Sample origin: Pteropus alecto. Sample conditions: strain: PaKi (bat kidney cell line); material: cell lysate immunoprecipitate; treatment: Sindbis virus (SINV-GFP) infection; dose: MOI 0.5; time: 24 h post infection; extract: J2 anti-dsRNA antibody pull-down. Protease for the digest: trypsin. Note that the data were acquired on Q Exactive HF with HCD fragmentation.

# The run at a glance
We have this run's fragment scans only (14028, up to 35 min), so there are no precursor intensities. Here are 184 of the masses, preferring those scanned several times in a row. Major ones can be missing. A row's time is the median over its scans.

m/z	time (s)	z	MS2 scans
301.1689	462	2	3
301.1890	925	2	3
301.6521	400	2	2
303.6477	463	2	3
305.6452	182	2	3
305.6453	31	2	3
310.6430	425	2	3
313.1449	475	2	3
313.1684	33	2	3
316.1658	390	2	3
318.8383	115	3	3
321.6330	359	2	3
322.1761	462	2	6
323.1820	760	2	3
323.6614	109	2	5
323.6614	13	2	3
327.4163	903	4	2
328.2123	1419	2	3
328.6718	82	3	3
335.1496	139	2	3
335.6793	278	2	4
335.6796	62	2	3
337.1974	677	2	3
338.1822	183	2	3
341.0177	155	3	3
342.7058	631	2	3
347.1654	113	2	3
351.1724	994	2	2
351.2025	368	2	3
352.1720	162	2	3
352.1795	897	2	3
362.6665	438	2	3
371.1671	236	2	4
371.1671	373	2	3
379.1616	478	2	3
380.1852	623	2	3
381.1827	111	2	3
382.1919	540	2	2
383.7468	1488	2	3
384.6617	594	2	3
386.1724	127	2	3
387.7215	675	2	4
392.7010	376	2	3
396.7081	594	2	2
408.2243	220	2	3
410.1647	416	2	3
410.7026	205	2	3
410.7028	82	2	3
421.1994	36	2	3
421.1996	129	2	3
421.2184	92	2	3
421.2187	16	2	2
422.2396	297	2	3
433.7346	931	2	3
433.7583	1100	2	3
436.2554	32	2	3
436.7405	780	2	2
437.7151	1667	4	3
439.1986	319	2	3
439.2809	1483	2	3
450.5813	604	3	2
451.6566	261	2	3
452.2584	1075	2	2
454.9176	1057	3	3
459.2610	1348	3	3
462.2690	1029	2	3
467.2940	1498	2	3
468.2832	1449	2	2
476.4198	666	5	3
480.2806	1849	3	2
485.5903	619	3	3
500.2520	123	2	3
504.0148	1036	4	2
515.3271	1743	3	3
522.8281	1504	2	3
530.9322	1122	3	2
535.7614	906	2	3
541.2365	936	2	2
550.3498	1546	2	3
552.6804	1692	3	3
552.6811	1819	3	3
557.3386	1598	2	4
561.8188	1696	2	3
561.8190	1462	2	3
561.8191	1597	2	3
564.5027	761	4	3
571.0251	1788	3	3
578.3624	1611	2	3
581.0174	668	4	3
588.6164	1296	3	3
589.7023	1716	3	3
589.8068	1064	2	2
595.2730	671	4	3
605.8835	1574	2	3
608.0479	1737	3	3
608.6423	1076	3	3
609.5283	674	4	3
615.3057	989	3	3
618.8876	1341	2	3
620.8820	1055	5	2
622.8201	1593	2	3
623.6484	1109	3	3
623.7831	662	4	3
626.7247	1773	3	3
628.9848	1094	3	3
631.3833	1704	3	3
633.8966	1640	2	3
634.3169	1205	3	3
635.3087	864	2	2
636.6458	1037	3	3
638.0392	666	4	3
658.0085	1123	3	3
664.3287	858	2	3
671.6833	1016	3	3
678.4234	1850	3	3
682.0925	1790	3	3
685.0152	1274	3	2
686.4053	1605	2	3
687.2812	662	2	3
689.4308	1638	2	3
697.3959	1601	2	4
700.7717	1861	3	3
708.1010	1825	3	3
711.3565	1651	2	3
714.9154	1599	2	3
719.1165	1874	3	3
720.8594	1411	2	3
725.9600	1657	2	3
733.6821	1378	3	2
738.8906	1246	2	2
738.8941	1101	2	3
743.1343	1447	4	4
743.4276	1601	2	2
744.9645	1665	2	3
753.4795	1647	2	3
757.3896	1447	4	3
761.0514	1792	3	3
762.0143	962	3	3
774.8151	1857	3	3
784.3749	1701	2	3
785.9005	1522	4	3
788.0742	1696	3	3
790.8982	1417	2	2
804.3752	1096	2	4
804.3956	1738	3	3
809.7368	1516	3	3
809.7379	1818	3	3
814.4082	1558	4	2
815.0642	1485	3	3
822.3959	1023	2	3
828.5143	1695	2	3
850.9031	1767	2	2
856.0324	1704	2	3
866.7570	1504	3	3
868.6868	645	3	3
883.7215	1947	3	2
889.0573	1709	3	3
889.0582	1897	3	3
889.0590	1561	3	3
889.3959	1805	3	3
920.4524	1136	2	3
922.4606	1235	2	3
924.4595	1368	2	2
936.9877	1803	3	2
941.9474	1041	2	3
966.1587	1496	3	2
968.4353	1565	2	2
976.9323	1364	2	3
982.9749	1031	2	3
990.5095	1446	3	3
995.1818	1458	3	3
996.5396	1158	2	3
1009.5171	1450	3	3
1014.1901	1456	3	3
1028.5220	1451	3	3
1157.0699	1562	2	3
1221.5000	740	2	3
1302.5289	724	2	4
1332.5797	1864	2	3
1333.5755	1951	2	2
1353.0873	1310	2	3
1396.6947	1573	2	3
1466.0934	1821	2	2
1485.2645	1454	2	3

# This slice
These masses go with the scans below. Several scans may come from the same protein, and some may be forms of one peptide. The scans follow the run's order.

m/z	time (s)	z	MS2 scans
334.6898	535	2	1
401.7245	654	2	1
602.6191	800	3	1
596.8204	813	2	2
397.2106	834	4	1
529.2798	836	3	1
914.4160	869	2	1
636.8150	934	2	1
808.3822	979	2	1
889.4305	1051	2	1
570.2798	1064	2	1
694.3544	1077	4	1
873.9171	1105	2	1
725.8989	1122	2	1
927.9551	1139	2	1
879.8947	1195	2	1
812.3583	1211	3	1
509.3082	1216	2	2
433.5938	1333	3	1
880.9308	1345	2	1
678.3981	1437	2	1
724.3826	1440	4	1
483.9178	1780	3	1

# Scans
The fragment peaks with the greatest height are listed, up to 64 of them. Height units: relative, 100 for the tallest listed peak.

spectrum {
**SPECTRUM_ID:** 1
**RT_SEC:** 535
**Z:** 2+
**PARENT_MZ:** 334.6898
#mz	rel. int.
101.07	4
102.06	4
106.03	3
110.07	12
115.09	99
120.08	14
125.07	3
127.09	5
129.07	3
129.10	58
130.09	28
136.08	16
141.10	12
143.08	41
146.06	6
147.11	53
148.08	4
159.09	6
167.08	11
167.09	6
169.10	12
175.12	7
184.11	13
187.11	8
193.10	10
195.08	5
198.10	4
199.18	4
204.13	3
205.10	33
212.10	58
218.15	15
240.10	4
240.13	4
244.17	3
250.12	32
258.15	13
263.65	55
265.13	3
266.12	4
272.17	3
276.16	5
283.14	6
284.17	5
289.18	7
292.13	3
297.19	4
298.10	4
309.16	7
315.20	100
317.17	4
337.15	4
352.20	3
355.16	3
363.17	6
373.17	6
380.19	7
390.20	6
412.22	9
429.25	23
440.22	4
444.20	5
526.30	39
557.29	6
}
Fragment ions: {"y1 +K": 147.11, "y2 +A": 218.15, "y3 +P": 315.20, "y4 +N": 429.25, "y5 +P": 526.30, "y5++": 263.65, "b2 +AA": 143.08, "b3 +P": 240.13, "y1-H2O": 129.10, "y1-NH3": 130.09, "y3-H2O": 297.19, "y4-NH3": 412.22, "b2-H2O": 125.07, "b4-NH3": 337.15, "a2": 115.09, "internal-AP-CO": 141.10, "internal-AP": 169.10, "internal-PN-CO": 184.11, "internal-PN": 212.10, "internal-APN": 283.14, "internal-PNP": 309.16, "internal-APNP": 380.19}
Proposed peptide: AAPNPAK
P(correct): 95%
Protein: Double-stranded RNA-binding protein Staufen homolog 1 (PAL_GLEAN10024452, L5K0J5)

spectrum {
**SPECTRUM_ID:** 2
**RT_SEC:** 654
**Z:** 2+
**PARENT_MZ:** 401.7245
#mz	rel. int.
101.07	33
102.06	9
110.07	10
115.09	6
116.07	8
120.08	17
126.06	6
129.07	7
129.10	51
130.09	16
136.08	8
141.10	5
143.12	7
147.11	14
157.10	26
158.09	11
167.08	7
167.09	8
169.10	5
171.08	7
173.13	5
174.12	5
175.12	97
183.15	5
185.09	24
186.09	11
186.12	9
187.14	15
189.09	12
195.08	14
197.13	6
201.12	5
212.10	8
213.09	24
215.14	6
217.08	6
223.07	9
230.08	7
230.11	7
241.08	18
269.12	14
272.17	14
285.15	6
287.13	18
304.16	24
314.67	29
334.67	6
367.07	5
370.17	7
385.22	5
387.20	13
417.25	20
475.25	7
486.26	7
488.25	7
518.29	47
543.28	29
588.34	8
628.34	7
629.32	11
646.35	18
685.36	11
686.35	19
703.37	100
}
Fragment ions: {"y1 +R": 175.12, "y2 +E": 304.16, "y3 +I": 417.25, "y4 +T": 518.29, "y5 +Q": 646.35, "y6 +G": 703.37, "b2 +VG": 157.10, "b3 +Q": 285.15, "y1-NH3": 158.09, "y2-NH3": 287.13, "y5-NH3": 629.32, "y5-H2O++": 314.67, "y6-H2O": 685.36, "y6-NH3": 686.35, "a2": 129.10, "internal-GQ": 186.09, "internal-TI-CO": 187.14, "internal-TI-H2O": 197.13, "internal-QT-H2O": 212.10, "internal-TI": 215.14, "internal-QT": 230.11, "imm Q": 101.07, "imm E": 102.06}
Proposed peptide: VGQTIER
P(correct): 99%
Protein: Heterogeneous nuclear ribonucleoprotein M (PAL_GLEAN10002096, L5KC42)

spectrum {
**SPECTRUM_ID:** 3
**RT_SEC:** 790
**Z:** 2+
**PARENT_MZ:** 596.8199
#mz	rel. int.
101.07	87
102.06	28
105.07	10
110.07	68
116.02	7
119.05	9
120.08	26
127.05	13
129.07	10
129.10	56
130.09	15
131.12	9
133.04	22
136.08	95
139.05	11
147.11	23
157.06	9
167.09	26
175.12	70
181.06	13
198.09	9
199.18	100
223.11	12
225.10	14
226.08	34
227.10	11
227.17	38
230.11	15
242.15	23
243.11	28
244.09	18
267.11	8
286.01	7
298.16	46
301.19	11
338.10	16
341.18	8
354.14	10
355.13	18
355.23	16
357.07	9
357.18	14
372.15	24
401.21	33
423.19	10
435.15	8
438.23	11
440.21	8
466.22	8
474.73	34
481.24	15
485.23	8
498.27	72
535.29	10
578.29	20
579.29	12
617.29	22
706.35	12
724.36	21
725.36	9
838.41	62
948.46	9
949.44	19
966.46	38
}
Fragment ions: {"y1 +R": 175.12, "y3 +PE": 401.21, "y4 +P": 498.27, "y5++ +P": 298.16, "y6 +E": 724.36, "y7 +N": 838.41, "y8 +Q": 966.46, "b2 +IL": 227.17, "b3 +Q": 355.23, "y4-NH3": 481.24, "y5-NH3": 578.29, "y6-H2O": 706.35, "y8-H2O": 948.46, "y8-NH3": 949.44, "y8-H2O++": 474.73, "a2": 199.18, "internal-QNE-H2O": 354.14, "internal-QNE": 372.15, "internal-LQNE": 485.23, "imm Q": 101.07, "imm E": 102.06}
Proposed peptide: ILQNEPPPER
P(correct): 99%
Protein: Double-stranded RNA-binding protein Staufen homolog 1 (PAL_GLEAN10024452, L5K0J5)

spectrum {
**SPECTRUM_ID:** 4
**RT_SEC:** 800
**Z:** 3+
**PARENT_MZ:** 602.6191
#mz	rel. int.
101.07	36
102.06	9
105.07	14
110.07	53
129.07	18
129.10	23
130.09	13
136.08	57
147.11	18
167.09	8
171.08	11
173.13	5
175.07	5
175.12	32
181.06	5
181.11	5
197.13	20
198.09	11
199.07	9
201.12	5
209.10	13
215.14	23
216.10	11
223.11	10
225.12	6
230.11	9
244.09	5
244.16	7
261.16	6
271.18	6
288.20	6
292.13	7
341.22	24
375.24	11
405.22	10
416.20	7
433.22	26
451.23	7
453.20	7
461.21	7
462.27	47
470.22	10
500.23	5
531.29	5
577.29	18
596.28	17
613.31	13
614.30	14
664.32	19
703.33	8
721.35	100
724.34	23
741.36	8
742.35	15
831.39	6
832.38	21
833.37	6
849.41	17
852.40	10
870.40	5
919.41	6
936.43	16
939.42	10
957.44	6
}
Fragment ions: {"y1 +R": 175.12, "y2 +L": 288.20, "y3 +S": 375.24, "y4 +S": 462.27, "y5 +D": 577.29, "y6 +S": 664.32, "y7 +G": 721.35, "y8 +Q": 849.41, "y9 +S": 936.43, "b4": 451.23, "b6 +YQ": 742.35, "b7 +Q": 870.40, "b8 +S": 957.44, "y2-NH3": 271.18, "y7-H2O": 703.33, "y8-H2O": 831.39, "y8-NH3": 832.38, "y8-H2O++": 416.20, "y9-NH3": 919.41, "b2-H2O": 225.12, "b4-H2O": 433.22, "b5-H2O": 596.28, "b6-H2O": 724.34, "b7-H2O": 852.40, "b8-H2O": 939.42, "b8-H2O++": 470.22, "a1": 102.06, "a2": 215.14, "internal-SL-CO": 173.13, "internal-SS": 175.07, "internal-AH-CO": 181.11, "internal-QS-H2O": 198.09, "internal-SL": 201.12, "internal-AH": 209.10, "internal-QS": 216.10, "internal-YQ": 292.13, "internal-AHYQ": 500.23, "imm Q": 101.07, "imm H": 110.07, "imm Y": 136.08}
Proposed peptide: ELAHYQQSQGSDSSLR
P(correct): 99%
Protein: Myosin-Vb (PAL_GLEAN10023046, L5K558)

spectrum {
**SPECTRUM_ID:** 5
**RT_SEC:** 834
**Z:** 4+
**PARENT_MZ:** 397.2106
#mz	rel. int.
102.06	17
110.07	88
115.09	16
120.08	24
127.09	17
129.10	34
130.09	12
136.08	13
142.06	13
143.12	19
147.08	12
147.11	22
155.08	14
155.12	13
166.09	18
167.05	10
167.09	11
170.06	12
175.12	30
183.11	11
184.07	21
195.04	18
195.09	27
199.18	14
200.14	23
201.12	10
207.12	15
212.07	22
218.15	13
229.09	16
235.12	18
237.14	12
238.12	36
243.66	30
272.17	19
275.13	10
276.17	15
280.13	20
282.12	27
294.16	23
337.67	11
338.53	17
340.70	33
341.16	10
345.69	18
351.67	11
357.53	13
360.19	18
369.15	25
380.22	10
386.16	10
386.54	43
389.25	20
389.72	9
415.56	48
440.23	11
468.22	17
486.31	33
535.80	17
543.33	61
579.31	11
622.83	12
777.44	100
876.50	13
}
Fragment ions: {"y1 +R": 175.12, "y2 +T": 276.17, "y3 +L": 389.25, "y4 +P": 486.31, "y4++": 243.66, "y5 +G": 543.33, "y5++": 272.17, "y6++ +H": 340.70, "y7 +P": 777.44, "y8 +V": 876.50, "y9+++ +H": 338.53, "y10++ +G": 535.80, "y10+++": 357.53, "y11++ +S": 579.31, "y11+++": 386.54, "y12++ +S": 622.83, "y12+++": 415.56, "b2 +NN": 229.09, "y7-H2O++": 380.22, "b2-NH3": 212.07, "internal-GP-CO": 127.09, "internal-GP": 155.08, "internal-GH-CO": 167.09, "internal-IS-H2O": 183.11, "internal-GH": 195.09, "internal-IS": 201.12, "internal-PH-CO": 207.12, "internal-PH": 235.12, "internal-HV": 237.14, "internal-SGH": 282.12, "internal-GHV": 294.16, "internal-SSGH": 369.15, "imm H": 110.07}
Proposed peptide: NNISSGHVPHGPLTR
P(correct): 99%
Protein: Double-stranded RNA-binding protein Staufen homolog 1 (PAL_GLEAN10024452, L5K0J5)

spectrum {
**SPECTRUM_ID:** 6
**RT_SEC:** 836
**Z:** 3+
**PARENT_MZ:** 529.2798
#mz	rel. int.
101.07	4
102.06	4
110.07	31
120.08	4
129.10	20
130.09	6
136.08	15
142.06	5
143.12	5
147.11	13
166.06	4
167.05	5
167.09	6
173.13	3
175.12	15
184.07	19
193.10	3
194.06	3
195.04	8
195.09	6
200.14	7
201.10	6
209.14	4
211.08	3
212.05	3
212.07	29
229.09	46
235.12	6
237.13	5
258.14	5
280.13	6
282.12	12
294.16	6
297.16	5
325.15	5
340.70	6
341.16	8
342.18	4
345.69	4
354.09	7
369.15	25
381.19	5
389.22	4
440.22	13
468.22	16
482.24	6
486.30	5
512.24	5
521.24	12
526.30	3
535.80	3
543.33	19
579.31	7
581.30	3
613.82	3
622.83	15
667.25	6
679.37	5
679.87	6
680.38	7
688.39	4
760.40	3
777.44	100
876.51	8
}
Same neutral mass as scan 5, at another charge and at about the same time. Shared peaks include that scan's y4, y5, y6++, y7, y8, y10++, y11++ and y12++.
Fragment ions: {"y1 +R": 175.12, "y4 +PLT": 486.30, "y5 +G": 543.33, "y6++ +H": 340.70, "y7 +P": 777.44, "y7++": 389.22, "y8 +V": 876.51, "y10++ +GH": 535.80, "y11++ +S": 579.31, "y12++ +S": 622.83, "y13++ +I": 679.37, "b2 +NN": 229.09, "b3 +I": 342.18, "y5-NH3": 526.30, "y12-H2O++": 613.82, "b2-H2O": 211.08, "b2-NH3": 212.07, "b3-NH3": 325.15, "a2": 201.10, "internal-GH-CO": 167.09, "internal-GH": 195.09, "internal-HV-CO": 209.14, "internal-PH": 235.12, "internal-HV": 237.13, "internal-SGH": 282.12, "internal-GHV": 294.16, "internal-SSGH": 369.15, "internal-SGHV": 381.19, "imm H": 110.07, "y13++ isotope": 679.87, "y13++ 2nd isotope": 680.38}
Proposed peptide: NNISSGHVPHGPLTR
P(correct): 99%
Protein: Double-stranded RNA-binding protein Staufen homolog 1 (PAL_GLEAN10024452, L5K0J5)

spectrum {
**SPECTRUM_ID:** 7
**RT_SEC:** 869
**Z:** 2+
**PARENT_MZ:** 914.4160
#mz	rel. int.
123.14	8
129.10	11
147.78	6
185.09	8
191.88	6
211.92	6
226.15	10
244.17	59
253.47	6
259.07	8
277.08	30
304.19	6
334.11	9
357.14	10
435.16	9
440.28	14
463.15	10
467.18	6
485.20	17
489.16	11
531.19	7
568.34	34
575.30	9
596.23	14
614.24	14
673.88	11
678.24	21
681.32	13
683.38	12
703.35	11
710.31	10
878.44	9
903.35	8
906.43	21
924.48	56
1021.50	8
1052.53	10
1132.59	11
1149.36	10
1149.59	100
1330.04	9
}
Fragment ions: {"y2 +PK": 244.17, "y4 +PV": 440.28, "y6 +GA": 568.34, "y7 +N(+0.98)": 683.38, "y10 +PSG": 924.48, "y12 +GA": 1052.53, "y13 +P": 1149.59, "y13++": 575.30, "b2 +M(+15.99)E": 277.08, "b3 +G": 334.11, "b4 +E": 463.15, "b7 +SGA": 678.24, "b10 +PGA": 903.35, "y1-H2O": 129.10, "y2-H2O": 226.15, "b2-H2O": 259.07, "a4": 435.16, "internal-PS": 185.09, "internal-PSGN(+0.98)": 357.14, "internal-PSGN(+0.98)GA": 485.20}
Proposed peptide: M(+15.99)EGESGAPGAPSGN(+0.98)GAPVPK via the M+1 peak
P(correct): 85%
Protein: Heterogeneous nuclear ribonucleoprotein M (PAL_GLEAN10002096, L5KC42)

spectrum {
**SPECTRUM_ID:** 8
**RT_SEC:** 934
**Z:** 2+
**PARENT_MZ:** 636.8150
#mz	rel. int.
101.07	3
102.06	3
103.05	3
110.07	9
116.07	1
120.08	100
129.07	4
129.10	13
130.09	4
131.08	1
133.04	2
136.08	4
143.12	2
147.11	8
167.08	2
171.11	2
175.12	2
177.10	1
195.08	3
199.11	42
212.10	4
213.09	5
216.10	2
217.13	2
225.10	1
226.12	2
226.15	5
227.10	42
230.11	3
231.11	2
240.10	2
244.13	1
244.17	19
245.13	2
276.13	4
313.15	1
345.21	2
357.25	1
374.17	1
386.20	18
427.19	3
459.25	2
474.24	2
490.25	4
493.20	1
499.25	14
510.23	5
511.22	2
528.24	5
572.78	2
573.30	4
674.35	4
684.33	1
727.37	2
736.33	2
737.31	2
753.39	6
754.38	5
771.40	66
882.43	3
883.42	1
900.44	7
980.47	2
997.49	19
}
Fragment ions: {"y1 +K": 147.11, "y2 +P": 244.17, "y3 +T": 345.21, "y4 +N": 459.25, "y5 +N": 573.30, "y6 +T": 674.35, "y7 +P": 771.40, "y7++": 386.20, "y8 +E": 900.44, "y9 +P": 997.49, "y9++": 499.25, "y10++ +F": 572.78, "b2 +AG": 129.07, "b3 +F": 276.13, "y1-H2O": 129.10, "y1-NH3": 130.09, "y2-H2O": 226.15, "y7-H2O": 753.39, "y7-NH3": 754.38, "y8-H2O": 882.43, "y8-NH3": 883.42, "y9-NH3": 980.47, "y9-H2O++": 490.25, "a2": 101.07, "internal-PT-CO": 171.11, "internal-PT": 199.11, "internal-TN": 216.10, "internal-FP-CO": 217.13, "internal-PE": 227.10, "internal-FP": 245.13, "internal-PTN": 313.15, "internal-FPE": 374.17, "internal-PTNN": 427.19, "internal-PTNNT": 528.24, "imm E": 102.06, "imm F": 120.08}
Proposed peptide: AGFPEPTNNTPK
P(correct): 99%
Protein: Double-stranded RNA-binding protein Staufen homolog 2 (PAL_GLEAN10019349, L5JV91)

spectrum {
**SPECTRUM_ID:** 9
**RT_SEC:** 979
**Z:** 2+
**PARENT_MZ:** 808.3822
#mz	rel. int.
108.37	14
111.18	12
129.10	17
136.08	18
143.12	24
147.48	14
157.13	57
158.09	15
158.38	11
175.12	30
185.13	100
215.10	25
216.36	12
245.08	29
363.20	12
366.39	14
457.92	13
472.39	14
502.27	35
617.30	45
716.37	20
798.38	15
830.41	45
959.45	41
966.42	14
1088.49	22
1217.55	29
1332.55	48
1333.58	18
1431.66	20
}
Fragment ions: {"y1 +R": 175.12, "y4 +NNV": 502.27, "y5 +D": 617.30, "y6 +V": 716.37, "y7 +N": 830.41, "y8 +E": 959.45, "y9 +E": 1088.49, "y10 +E": 1217.55, "y11 +D": 1332.55, "y12 +V": 1431.66, "b2 +LA": 185.13, "y1-NH3": 158.09, "a2": 157.13, "internal-VD": 215.10, "internal-DE": 245.08}
Proposed peptide: LAVDEEENVDNNVR
P(correct): 99%
Protein: Activated CDC42 kinase 1 (PAL_GLEAN10007360, L5L1T1)

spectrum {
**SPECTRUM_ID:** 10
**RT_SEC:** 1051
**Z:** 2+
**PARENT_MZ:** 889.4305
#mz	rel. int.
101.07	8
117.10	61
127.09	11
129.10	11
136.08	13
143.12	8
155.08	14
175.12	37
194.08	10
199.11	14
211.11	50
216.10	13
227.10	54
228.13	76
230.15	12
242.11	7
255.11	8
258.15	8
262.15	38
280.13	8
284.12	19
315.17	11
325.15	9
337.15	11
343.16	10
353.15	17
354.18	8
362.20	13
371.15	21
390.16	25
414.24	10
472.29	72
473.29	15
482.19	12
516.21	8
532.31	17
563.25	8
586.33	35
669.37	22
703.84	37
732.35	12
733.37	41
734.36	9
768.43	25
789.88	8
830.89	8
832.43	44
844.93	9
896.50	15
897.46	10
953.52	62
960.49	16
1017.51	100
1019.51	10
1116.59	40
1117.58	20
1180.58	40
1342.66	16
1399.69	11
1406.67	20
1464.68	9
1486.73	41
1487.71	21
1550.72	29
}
Fragment ions: {"y1 +R": 175.12, "y2 +S": 262.15, "y4 +PI": 472.29, "y5 +N": 586.33, "y6 +M(+15.99)": 733.37, "y7 +V": 832.43, "y8 +Q": 960.49, "y9 +G": 1017.51, "y10 +Y": 1180.58, "y12 +PE": 1406.67, "y12++": 703.84, "y13++ +G": 732.35, "y14 +S": 1550.72, "b2 +VQ": 228.13, "b3 +S": 315.17, "y7-CH4SO": 768.43, "y8-CH4SO": 896.50, "y9-CH4SO": 953.52, "y13-CH4SO": 1399.69, "y14-CH4SO": 1486.73, "y15-H2O++": 830.89, "b2-NH3": 211.11, "b4-H2O": 354.18, "internal-GP-CO": 127.09, "internal-GP": 155.08, "internal-PE-CO": 199.11, "internal-QS": 216.10, "internal-PE": 227.10, "internal-SGP": 242.11, "internal-GPE": 284.12, "internal-SGPE": 371.15, "internal-PEY": 390.16, "imm Q": 101.07, "imm Y": 136.08}
Proposed peptide: VQSGPEYGQVM(+15.99)NPISR
P(correct): 99%
Protein: Double-stranded RNA-binding protein Staufen homolog 1 (PAL_GLEAN10024452, L5K0J5)

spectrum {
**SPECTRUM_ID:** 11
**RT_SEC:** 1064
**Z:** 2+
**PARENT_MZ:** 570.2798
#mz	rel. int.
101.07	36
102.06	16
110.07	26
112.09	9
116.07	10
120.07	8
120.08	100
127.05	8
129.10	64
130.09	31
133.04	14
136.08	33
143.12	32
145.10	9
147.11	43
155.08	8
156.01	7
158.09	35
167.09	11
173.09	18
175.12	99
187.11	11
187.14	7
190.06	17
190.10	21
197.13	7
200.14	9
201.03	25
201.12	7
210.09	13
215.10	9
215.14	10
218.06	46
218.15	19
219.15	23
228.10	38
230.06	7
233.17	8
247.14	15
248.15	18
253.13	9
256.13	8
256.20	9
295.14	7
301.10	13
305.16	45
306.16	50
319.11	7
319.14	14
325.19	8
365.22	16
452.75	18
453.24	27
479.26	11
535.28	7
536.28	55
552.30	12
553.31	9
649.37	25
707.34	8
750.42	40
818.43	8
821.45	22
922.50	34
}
Fragment ions: {"y1 +K": 147.11, "y2 +A": 218.15, "y3 +F": 365.22, "y4 +N": 479.26, "y5 +G": 536.28, "y6 +L": 649.37, "y6++": 325.19, "y7 +T": 750.42, "y8 +A": 821.45, "y9 +T": 922.50, "b2 +GC(+57.02)": 218.06, "b3 +T": 319.11, "y1-H2O": 129.10, "y1-NH3": 130.09, "y2-H2O": 200.14, "y2-NH3": 201.12, "y9-H2O++": 452.75, "b3-H2O": 301.10, "a2": 190.06, "internal-GNF": 319.14, "imm F": 120.08, "imm C(cam)": 133.04}
Proposed peptide: GC(+57.02)TATLGNFAK
P(correct): 99%
Protein: Small ribosomal subunit protein uS5 (PAL_GLEAN10011710, L5KJT6)

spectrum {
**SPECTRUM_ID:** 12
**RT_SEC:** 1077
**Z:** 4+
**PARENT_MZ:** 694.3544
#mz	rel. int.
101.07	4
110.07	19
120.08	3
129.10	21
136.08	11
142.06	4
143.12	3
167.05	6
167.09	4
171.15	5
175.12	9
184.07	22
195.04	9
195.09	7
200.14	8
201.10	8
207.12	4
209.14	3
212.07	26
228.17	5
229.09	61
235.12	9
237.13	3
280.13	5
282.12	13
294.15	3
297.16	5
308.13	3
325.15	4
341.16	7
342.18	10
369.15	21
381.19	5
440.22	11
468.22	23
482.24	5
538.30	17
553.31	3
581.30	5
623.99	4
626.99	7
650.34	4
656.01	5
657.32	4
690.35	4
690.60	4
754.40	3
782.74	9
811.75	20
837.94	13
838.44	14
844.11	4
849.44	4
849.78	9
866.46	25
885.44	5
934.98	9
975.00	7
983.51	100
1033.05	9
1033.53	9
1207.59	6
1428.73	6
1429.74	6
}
Relative to scan 6, this peptide measures about 1188.57 Da heavier. Shared peaks include that scan's b2, b3 and y1. Shifted by that mass, divided by the ion's charge: that scan's y6++ to 934.98 (y16++ here), y7++ to 983.51 (y17++ here).
Fragment ions: {"y1 +R": 175.12, "y4 +YLS": 538.30, "y10": 1207.59, "y14++": 837.94, "y15++ +G": 866.46, "y16++ +H": 934.98, "y17++ +P": 983.51, "y17+++": 656.01, "y18++ +V": 1033.05, "y21+++ +SGH": 782.74, "y22+++ +S": 811.75, "y23+++ +I": 849.44, "b2 +NN": 229.09, "b3 +I": 342.18, "y17-NH3++": 975.00, "b2-NH3": 212.07, "b3-NH3": 325.15, "a2": 201.10, "internal-GH-CO": 167.09, "internal-GH": 195.09, "internal-PH-CO": 207.12, "internal-HV-CO": 209.14, "internal-PH": 235.12, "internal-HV": 237.13, "internal-SGH": 282.12, "internal-GHV": 294.15, "internal-SSGH": 369.15, "internal-SGHV": 381.19, "imm Q": 101.07, "imm H": 110.07, "imm Y": 136.08, "y14++ isotope": 838.44, "y23+++ isotope": 849.78}
Proposed peptide: NNISSGHVPHGPLTRPSEQLDYLSR
P(correct): 90%
Protein: Double-stranded RNA-binding protein Staufen homolog 1 (PAL_GLEAN10024452, L5K0J5)

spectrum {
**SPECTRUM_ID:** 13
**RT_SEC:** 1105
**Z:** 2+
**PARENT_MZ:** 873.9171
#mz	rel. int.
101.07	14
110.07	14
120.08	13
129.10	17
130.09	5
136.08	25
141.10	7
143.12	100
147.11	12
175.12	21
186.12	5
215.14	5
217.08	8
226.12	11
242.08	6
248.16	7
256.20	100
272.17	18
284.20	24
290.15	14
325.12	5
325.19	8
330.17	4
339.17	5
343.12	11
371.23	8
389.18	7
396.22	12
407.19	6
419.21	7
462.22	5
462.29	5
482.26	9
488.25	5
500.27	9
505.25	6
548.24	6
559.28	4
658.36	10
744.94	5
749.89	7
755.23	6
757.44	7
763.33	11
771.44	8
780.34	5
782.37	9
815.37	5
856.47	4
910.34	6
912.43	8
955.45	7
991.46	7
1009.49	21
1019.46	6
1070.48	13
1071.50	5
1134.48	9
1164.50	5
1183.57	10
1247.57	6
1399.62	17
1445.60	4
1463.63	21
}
Fragment ions: {"y1 +R": 175.12, "y2 +P": 272.17, "y3 +M(+15.99)": 419.21, "y4 +E": 548.24, "y6 +NT": 763.33, "y8 +QQ": 1019.46, "y9 +D": 1134.48, "y10 +L": 1247.57, "y12 +SE": 1463.63, "b2 +(+57.02)-LL": 284.20, "b3 +S": 371.23, "b4 +E": 500.27, "y8-CH4SO": 955.45, "y9-CH4SO": 1070.48, "y10-CH4SO": 1183.57, "b4-H2O": 482.26, "a1": 143.12, "a2": 256.20, "internal-SE": 217.08, "internal-LSE": 330.17, "imm Q": 101.07}
Proposed peptide: (+57.02)-LLSELDQQNTEM(+15.99)PR
P(correct): 70%
Protein: Double-stranded RNA-binding protein Staufen homolog 1 (PAL_GLEAN10024452, L5K0J5), if the peptide is right

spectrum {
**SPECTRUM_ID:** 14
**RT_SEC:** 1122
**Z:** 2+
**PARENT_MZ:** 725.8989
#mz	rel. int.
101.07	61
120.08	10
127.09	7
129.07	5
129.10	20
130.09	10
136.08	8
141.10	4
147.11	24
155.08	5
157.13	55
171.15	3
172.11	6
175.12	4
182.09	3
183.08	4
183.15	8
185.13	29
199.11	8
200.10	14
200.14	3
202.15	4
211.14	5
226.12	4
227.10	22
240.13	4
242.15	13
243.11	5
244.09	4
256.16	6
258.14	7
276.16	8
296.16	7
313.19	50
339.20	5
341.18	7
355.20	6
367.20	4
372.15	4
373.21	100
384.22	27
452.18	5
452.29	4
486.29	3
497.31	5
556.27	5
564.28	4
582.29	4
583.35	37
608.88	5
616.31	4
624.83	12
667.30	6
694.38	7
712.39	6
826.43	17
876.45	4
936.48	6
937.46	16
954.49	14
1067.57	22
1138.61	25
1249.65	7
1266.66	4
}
Fragment ions: {"y1 +K": 147.11, "y2 +E": 276.16, "y3 +P": 373.21, "y4 +L": 486.29, "y5 +P": 583.35, "y6 +E": 712.39, "y7 +N": 826.43, "y8 +Q": 954.49, "y9 +L": 1067.57, "y10 +A": 1138.61, "y11 +Q": 1266.66, "b2 +AL": 185.13, "b3 +Q": 313.19, "b4 +A": 384.22, "b5 +L": 497.31, "y1-H2O": 129.10, "y1-NH3": 130.09, "y2-H2O": 258.14, "y3-H2O": 355.20, "y6-H2O": 694.38, "y8-H2O": 936.48, "y8-NH3": 937.46, "y11-NH3": 1249.65, "y11-H2O++": 624.83, "b3-NH3": 296.16, "b4-NH3": 367.20, "a2": 157.13, "internal-QA-CO": 172.11, "internal-PL-CO": 183.15, "internal-EP-CO": 199.11, "internal-QA": 200.10, "internal-PL": 211.14, "internal-EP": 227.10, "internal-LQ": 242.15, "internal-QN": 243.11, "internal-NE": 244.09, "internal-QNE": 372.15, "imm Q": 101.07}
Proposed peptide: ALQALQNEPLPEK
P(correct): 80%
Runners-up: ALQALQNEPIPEK, probability 15%
Protein: Double-stranded RNA-binding protein Staufen homolog 2 (PAL_GLEAN10019349, L5JV91)

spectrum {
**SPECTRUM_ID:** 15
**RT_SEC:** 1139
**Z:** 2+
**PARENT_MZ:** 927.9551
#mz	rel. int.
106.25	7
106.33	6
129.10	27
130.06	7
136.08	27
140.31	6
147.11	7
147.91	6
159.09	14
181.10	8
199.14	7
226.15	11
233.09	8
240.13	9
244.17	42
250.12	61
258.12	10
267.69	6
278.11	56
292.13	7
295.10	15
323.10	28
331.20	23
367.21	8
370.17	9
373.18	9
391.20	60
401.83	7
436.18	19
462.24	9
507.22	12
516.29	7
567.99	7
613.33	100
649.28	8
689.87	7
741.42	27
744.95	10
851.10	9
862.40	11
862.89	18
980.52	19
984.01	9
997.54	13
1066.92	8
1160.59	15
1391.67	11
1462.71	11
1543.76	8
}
Fragment ions: no ion series assigned
Proposed peptide: no peptide assigned

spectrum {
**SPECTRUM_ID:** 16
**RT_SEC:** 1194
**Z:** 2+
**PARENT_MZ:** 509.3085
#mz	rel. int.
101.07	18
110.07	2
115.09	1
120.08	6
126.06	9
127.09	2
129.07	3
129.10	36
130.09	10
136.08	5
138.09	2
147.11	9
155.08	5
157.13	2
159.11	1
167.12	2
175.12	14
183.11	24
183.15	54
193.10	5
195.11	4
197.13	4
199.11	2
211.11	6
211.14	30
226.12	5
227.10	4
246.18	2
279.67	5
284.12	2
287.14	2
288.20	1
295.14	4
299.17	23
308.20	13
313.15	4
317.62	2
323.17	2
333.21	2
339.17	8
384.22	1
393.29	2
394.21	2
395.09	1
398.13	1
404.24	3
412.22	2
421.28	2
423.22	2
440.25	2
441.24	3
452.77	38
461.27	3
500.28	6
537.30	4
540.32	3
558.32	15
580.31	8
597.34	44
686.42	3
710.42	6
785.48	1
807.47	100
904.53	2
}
Fragment ions: {"y1 +R": 175.12, "y4 +PVE": 500.28, "y5 +P": 597.34, "y5++": 299.17, "y6 +L": 710.42, "y7 +P": 807.47, "y7++": 404.24, "y8 +P": 904.53, "y8++": 452.77, "b2 +LP": 211.14, "b3 +P": 308.20, "b4 +L": 421.28, "y2-NH3": 287.14, "y5-NH3": 580.31, "a2": 183.15, "a4": 393.29, "internal-PP-CO": 167.12, "internal-PP": 195.11, "internal-PV": 197.13, "internal-PPVE": 423.22}
Proposed peptide: LPPLPPVER
P(correct): 99%
Protein: Double-stranded RNA-binding protein Staufen homolog 1 (PAL_GLEAN10024452, L5K0J5)

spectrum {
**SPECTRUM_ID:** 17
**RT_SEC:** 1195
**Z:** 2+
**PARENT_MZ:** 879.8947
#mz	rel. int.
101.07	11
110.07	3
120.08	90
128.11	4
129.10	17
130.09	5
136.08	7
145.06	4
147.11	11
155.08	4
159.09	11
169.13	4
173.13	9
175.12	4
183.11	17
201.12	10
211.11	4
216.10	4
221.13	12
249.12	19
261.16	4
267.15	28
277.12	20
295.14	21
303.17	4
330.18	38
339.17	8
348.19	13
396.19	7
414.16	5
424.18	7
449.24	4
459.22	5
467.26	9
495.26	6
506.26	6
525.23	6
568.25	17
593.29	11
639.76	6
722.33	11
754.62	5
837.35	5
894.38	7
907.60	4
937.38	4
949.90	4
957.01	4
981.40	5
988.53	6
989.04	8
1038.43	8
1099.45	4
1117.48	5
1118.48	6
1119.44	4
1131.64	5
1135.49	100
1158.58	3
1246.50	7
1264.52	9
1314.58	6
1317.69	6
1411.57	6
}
Fragment ions: {"y1 +K": 147.11, "y2 +N": 261.16, "y4 +TS": 449.24, "y5 +G": 506.26, "y6 +S": 593.29, "y7 +E": 722.33, "y8 +D": 837.35, "y9 +G": 894.38, "y10 +S": 981.40, "y11 +G": 1038.43, "y12 +P": 1135.49, "y12++": 568.25, "y13 +E": 1264.52, "y14 +F": 1411.57, "b2 +VT": 201.12, "b3 +F": 348.19, "b4 +F": 495.26, "y1-H2O": 129.10, "y1-NH3": 130.09, "y12-H2O": 1117.48, "y12-NH3": 1118.48, "y13-H2O": 1246.50, "b2-H2O": 183.11, "b3-H2O": 330.18, "a2": 173.13, "a4": 467.26, "internal-GS": 145.06, "internal-PG": 155.08, "internal-TF-CO": 221.13, "internal-TF": 249.12, "internal-FF-CO": 267.15, "internal-FE": 277.12, "internal-FF": 295.14, "internal-TFF": 396.19, "internal-PGSGD": 414.16, "internal-FFE": 424.18, "internal-TFFE": 525.23, "imm F": 120.08}
Proposed peptide: VTFFEPGSGDESGTSNK
P(correct): 95%
Protein: Double-stranded RNA-binding protein Staufen homolog 1 (PAL_GLEAN10024452, L5K0J5)

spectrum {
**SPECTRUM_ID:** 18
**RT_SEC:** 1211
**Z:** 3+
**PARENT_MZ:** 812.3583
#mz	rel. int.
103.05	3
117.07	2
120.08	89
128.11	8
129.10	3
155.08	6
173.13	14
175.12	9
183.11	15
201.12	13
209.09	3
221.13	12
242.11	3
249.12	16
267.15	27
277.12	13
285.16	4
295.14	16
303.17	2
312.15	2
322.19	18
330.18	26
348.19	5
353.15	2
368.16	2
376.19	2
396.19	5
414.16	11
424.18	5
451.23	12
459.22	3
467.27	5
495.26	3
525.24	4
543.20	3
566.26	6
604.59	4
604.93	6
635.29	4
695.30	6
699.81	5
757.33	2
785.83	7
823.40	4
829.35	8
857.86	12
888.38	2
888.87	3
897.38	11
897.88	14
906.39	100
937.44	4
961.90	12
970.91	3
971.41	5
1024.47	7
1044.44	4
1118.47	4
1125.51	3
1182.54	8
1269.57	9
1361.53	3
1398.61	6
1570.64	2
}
Relative to scan 17, this peptide measures about 676.28 Da heavier. Recurring here: scan 17's b2, b3 and b4. Shifted by that mass: scan 17's y1 to 823.40 (y6 here), y2 to 937.44 (y7 here), y4 to 1125.51 (y9 here), y5 to 1182.54 (y10 here), y6 to 1269.57 (y11 here).
Fragment ions: {"y1 +R": 175.12, "y2 +F": 322.19, "y3 +E": 451.23, "y4 +D": 566.26, "y5 +E": 695.30, "y6 +K": 823.40, "y7 +N": 937.44, "y8 +S": 1024.47, "y9 +T": 1125.51, "y10 +G": 1182.54, "y11 +S": 1269.57, "y11++": 635.29, "y12 +E": 1398.61, "y12++": 699.81, "y13++ +D": 757.33, "y14++ +G": 785.83, "y15++ +S": 829.35, "y16++ +G": 857.86, "y17++ +P": 906.39, "y18++ +E": 970.91, "y19++ +F": 1044.44, "b2 +VT": 201.12, "b3 +F": 348.19, "b4 +F": 495.26, "y17-H2O++": 897.38, "y17-NH3++": 897.88, "y18-H2O++": 961.90, "b2-H2O": 183.11, "b3-H2O": 330.18, "a2": 173.13, "a4": 467.27, "internal-PG": 155.08, "internal-TF-CO": 221.13, "internal-PGS": 242.11, "internal-TF": 249.12, "internal-FF-CO": 267.15, "internal-FE": 277.12, "internal-FF": 295.14, "internal-TFF": 396.19, "internal-PGSGD": 414.16, "internal-FFE": 424.18, "internal-SNKE": 459.22, "internal-PGSGDE": 543.20, "imm F": 120.08, "y18++ isotope": 971.41}
Proposed peptide: VTFFEPGSGDESGTSNKEDEFR
P(correct): 99%
Protein: Double-stranded RNA-binding protein Staufen homolog 1 (PAL_GLEAN10024452, L5K0J5)

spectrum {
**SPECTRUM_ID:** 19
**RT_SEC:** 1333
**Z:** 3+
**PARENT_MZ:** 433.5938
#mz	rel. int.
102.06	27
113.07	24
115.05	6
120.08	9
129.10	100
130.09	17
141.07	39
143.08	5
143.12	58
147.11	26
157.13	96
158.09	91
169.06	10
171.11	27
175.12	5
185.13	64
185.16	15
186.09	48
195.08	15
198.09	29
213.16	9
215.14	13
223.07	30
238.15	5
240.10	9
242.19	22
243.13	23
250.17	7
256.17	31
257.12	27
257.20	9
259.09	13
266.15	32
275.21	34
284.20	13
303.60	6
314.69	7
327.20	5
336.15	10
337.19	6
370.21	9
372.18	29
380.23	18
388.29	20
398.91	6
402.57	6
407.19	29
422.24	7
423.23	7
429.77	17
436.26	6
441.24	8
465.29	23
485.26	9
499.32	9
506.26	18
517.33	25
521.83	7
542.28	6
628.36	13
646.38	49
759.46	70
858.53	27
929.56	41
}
Fragment ions: {"y1 +K": 147.11, "y2 +K": 275.21, "y3 +L": 388.29, "y4 +E": 517.33, "y5 +E": 646.38, "y6 +L": 759.46, "y6++": 380.23, "y7 +V": 858.53, "y7++": 429.77, "y8 +A": 929.56, "y8++": 465.29, "y9++ +I": 521.83, "b2 +NA": 186.09, "b3 +A": 257.12, "b4 +I": 370.21, "b5 +A": 441.24, "y1-H2O": 129.10, "y1-NH3": 130.09, "y2-H2O": 257.20, "y4-H2O": 499.32, "y4-H2O++": 250.17, "y5-H2O": 628.36, "y5-H2O++": 314.69, "b2-NH3": 169.06, "b3-NH3": 240.10, "b5-H2O": 423.23, "a2": 158.09, "internal-AA": 143.08, "internal-AV-CO": 143.12, "internal-AI-CO": 157.13, "internal-AV": 171.11, "internal-AI": 185.13, "internal-VL-CO": 185.16, "internal-VL": 213.16, "internal-LE-CO": 215.14, "internal-LK": 242.19, "internal-LE": 243.13, "internal-AAI": 256.17, "internal-EE": 259.09, "internal-IAV": 284.20, "internal-AAIA": 327.20, "internal-LEE": 372.18, "internal-LEEL": 485.26, "imm E": 102.06}
Proposed peptide: NAAIAVLEELKK
P(correct): 99%
Protein: Double-stranded RNA-binding protein Staufen homolog 1 (PAL_GLEAN10024452, L5K0J5)

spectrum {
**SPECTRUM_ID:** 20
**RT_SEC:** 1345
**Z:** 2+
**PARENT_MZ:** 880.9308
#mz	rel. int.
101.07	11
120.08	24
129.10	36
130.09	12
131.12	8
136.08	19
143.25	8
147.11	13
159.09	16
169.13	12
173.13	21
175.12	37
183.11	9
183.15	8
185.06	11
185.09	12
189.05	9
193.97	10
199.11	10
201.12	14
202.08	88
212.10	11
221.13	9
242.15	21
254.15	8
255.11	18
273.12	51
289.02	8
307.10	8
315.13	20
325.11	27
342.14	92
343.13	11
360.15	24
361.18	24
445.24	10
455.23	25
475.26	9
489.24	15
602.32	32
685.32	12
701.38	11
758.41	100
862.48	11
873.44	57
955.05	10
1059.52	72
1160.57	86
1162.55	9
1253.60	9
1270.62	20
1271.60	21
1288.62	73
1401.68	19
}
Fragment ions: {"y1 +R": 175.12, "y3 +GE": 361.18, "y4 +Q": 489.24, "y5 +L": 602.32, "y7 +GV": 758.41, "y8 +D": 873.44, "y9 +W": 1059.52, "y10 +T": 1160.57, "y11 +Q": 1288.62, "b2 +SN": 202.08, "b3 +A": 273.12, "b4 +S": 360.15, "y11-H2O": 1270.62, "y11-NH3": 1271.60, "b2-NH3": 185.06, "b3-H2O": 255.11, "b4-H2O": 342.14, "b4-NH3": 343.13, "b5-H2O": 455.23, "b7-NH3": 685.32, "internal-SI-CO": 173.13, "internal-SI-H2O": 183.11, "internal-SI": 201.12, "internal-IQ": 242.15, "internal-QGE": 315.13, "imm Q": 101.07, "imm W": 159.09}
Proposed peptide: SNASIQTWDGVLQGER
P(correct): 99%
Protein: Double-stranded RNA-specific editase 1 (PAL_GLEAN10002950, L5JX02)

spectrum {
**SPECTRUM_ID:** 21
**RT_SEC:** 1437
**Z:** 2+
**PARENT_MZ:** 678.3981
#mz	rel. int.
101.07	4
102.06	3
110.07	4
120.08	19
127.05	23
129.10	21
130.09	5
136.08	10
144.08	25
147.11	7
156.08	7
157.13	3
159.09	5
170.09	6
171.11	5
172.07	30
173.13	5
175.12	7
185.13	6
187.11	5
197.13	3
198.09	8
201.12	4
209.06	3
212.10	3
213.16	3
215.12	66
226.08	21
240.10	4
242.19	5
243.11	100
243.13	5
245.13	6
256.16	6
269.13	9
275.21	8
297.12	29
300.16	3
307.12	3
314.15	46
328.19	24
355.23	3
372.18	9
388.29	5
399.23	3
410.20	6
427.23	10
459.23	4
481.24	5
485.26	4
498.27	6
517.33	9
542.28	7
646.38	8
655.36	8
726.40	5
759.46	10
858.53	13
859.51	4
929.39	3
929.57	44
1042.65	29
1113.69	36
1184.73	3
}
Fragment ions: {"y1 +K": 147.11, "y2 +K": 275.21, "y3 +L": 388.29, "y4 +E": 517.33, "y5 +E": 646.38, "y6 +L": 759.46, "y7 +V": 858.53, "y8 +A": 929.57, "y9 +I": 1042.65, "y10 +A": 1113.69, "y11 +A": 1184.73, "b1 +(+57.02)-N": 172.07, "b2 +A": 243.11, "b3 +A": 314.15, "b4 +I": 427.23, "b5 +A": 498.27, "y1-H2O": 129.10, "y1-NH3": 130.09, "b2-NH3": 226.08, "b3-NH3": 297.12, "b4-NH3": 410.20, "b5-NH3": 481.24, "a1": 144.08, "a2": 215.12, "a4": 399.23, "internal-AI-CO": 157.13, "internal-AV": 171.11, "internal-AI": 185.13, "internal-VL": 213.16, "internal-LK": 242.19, "internal-AAI": 256.16, "internal-AIAV": 355.23, "internal-LEE": 372.18, "internal-LEEL": 485.26, "imm E": 102.06}
Proposed peptide: (+57.02)-NAAIAVLEELKK
P(correct): 35%
Protein: Double-stranded RNA-binding protein Staufen homolog 1 (PAL_GLEAN10024452, L5K0J5), if the peptide is right

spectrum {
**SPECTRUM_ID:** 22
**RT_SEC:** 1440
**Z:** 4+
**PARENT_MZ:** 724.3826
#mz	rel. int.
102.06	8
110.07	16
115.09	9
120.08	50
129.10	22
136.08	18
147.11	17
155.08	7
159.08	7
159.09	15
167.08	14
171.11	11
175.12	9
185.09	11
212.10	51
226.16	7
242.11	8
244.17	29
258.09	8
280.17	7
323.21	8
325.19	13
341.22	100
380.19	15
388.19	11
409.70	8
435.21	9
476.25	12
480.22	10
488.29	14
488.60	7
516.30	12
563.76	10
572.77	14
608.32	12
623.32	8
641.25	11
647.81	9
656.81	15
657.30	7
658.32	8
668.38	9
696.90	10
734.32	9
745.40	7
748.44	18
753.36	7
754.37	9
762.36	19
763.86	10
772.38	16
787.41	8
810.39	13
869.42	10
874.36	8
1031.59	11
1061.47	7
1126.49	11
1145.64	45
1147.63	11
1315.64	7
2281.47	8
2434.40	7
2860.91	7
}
Fragment ions: no ion series assigned
Proposed peptide: no peptide assigned

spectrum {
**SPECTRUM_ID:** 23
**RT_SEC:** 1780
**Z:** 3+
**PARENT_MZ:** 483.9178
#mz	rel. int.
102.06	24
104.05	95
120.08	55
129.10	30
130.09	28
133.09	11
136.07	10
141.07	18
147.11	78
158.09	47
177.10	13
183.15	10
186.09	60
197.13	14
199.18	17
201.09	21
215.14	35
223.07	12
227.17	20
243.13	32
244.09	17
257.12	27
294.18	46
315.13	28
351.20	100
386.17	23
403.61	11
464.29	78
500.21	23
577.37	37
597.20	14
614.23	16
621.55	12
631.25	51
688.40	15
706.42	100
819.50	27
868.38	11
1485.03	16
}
Fragment ions: {"y1 +K": 147.11, "y2 +F": 294.18, "y3 +G": 351.20, "y4 +L": 464.29, "y5 +I": 577.37, "y6 +E": 706.42, "y7 +L": 819.50, "b2 +NA": 186.09, "b3 +A": 257.12, "b4 +E": 386.17, "b5 +N": 500.21, "b6 +M": 631.25, "y1-H2O": 129.10, "y1-NH3": 130.09, "y6-H2O": 688.40, "b6-NH3": 614.23, "a2": 158.09, "internal-IL-CO": 199.18, "internal-AE": 201.09, "internal-LE-CO": 215.14, "internal-IL": 227.17, "internal-LE": 243.13, "internal-EN": 244.09, "internal-AEN": 315.13, "imm E": 102.06, "imm M": 104.05, "imm F": 120.08}
Proposed peptide: NAAENMLEILGFK
P(correct): 99%
Protein: Double-stranded RNA-binding protein Staufen homolog 1 (PAL_GLEAN10024452, L5K0J5)

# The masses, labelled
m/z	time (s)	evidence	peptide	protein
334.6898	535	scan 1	AAPNPAK	Double-stranded RNA-binding protein Staufen homolog 1 (L5K0J5)
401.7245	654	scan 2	VGQTIER	Heterogeneous nuclear ribonucleoprotein M (L5KC42)
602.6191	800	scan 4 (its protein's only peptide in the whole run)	ELAHYQQSQGSDSSLR	Myosin-Vb (L5K558) (rests on one peptide)
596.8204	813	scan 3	ILQNEPPPER	Double-stranded RNA-binding protein Staufen homolog 1 (L5K0J5)
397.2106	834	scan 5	NNISSGHVPHGPLTR	Double-stranded RNA-binding protein Staufen homolog 1 (L5K0J5)
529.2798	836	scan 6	NNISSGHVPHGPLTR	Double-stranded RNA-binding protein Staufen homolog 1 (L5K0J5)
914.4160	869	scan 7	M(+15.99)EGESGAPGAPSGN(+0.98)GAPVPK via the M+1 peak	Heterogeneous nuclear ribonucleoprotein M (L5KC42)
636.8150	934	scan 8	AGFPEPTNNTPK	Double-stranded RNA-binding protein Staufen homolog 2 (L5JV91)
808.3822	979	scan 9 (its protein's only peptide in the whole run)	LAVDEEENVDNNVR	Activated CDC42 kinase 1 (L5L1T1) (rests on one peptide)
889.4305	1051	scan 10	VQSGPEYGQVM(+15.99)NPISR	Double-stranded RNA-binding protein Staufen homolog 1 (L5K0J5)
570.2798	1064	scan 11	GC(+57.02)TATLGNFAK	Small ribosomal subunit protein uS5 (L5KJT6)
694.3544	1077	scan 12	NNISSGHVPHGPLTRPSEQLDYLSR	Double-stranded RNA-binding protein Staufen homolog 1 (L5K0J5)
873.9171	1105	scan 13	(+57.02)-LLSELDQQNTEM(+15.99)PR (uncertain)	Double-stranded RNA-binding protein Staufen homolog 1 (L5K0J5), if the peptide is right
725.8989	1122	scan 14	ALQALQNEPLPEK (I or L uncertain)	Double-stranded RNA-binding protein Staufen homolog 2 (L5JV91)
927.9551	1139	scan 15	not assigned	-
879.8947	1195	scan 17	VTFFEPGSGDESGTSNK	Double-stranded RNA-binding protein Staufen homolog 1 (L5K0J5)
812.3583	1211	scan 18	VTFFEPGSGDESGTSNKEDEFR	Double-stranded RNA-binding protein Staufen homolog 1 (L5K0J5)
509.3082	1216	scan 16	LPPLPPVER	Double-stranded RNA-binding protein Staufen homolog 1 (L5K0J5)
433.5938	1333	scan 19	NAAIAVLEELKK	Double-stranded RNA-binding protein Staufen homolog 1 (L5K0J5)
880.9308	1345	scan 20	SNASIQTWDGVLQGER	Double-stranded RNA-specific editase 1 (L5JX02)
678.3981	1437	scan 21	(+57.02)-NAAIAVLEELKK (only a guess)	Double-stranded RNA-binding protein Staufen homolog 1 (L5K0J5), if the peptide is right
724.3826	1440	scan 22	not assigned	-
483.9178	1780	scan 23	NAAENMLEILGFK	Double-stranded RNA-binding protein Staufen homolog 1 (L5K0J5)

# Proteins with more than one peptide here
- Scans 1, 3, 5, 6, 10, 12, 16, 17, 18, 19 and 23: 10 peptides of Double-stranded RNA-binding protein Staufen homolog 1 (PAL_GLEAN10024452, L5K0J5). These scans cover residues 253-262, 334-354, 369-384, 437-449, 477-498, 536-542 and 568-592 of its 750 residues. Scans 13 and 21 may belong here too.
- Scans 2 and 7: 2 peptides of Heterogeneous nuclear ribonucleoprotein M (PAL_GLEAN10002096, L5KC42). These scans cover residues 18-37 and 460-466 of its 686 residues.
- Scans 8 and 14: 2 peptides of Double-stranded RNA-binding protein Staufen homolog 2 (PAL_GLEAN10019349, L5JV91). These scans cover residues 175-187 and 399-410 of its 510 residues.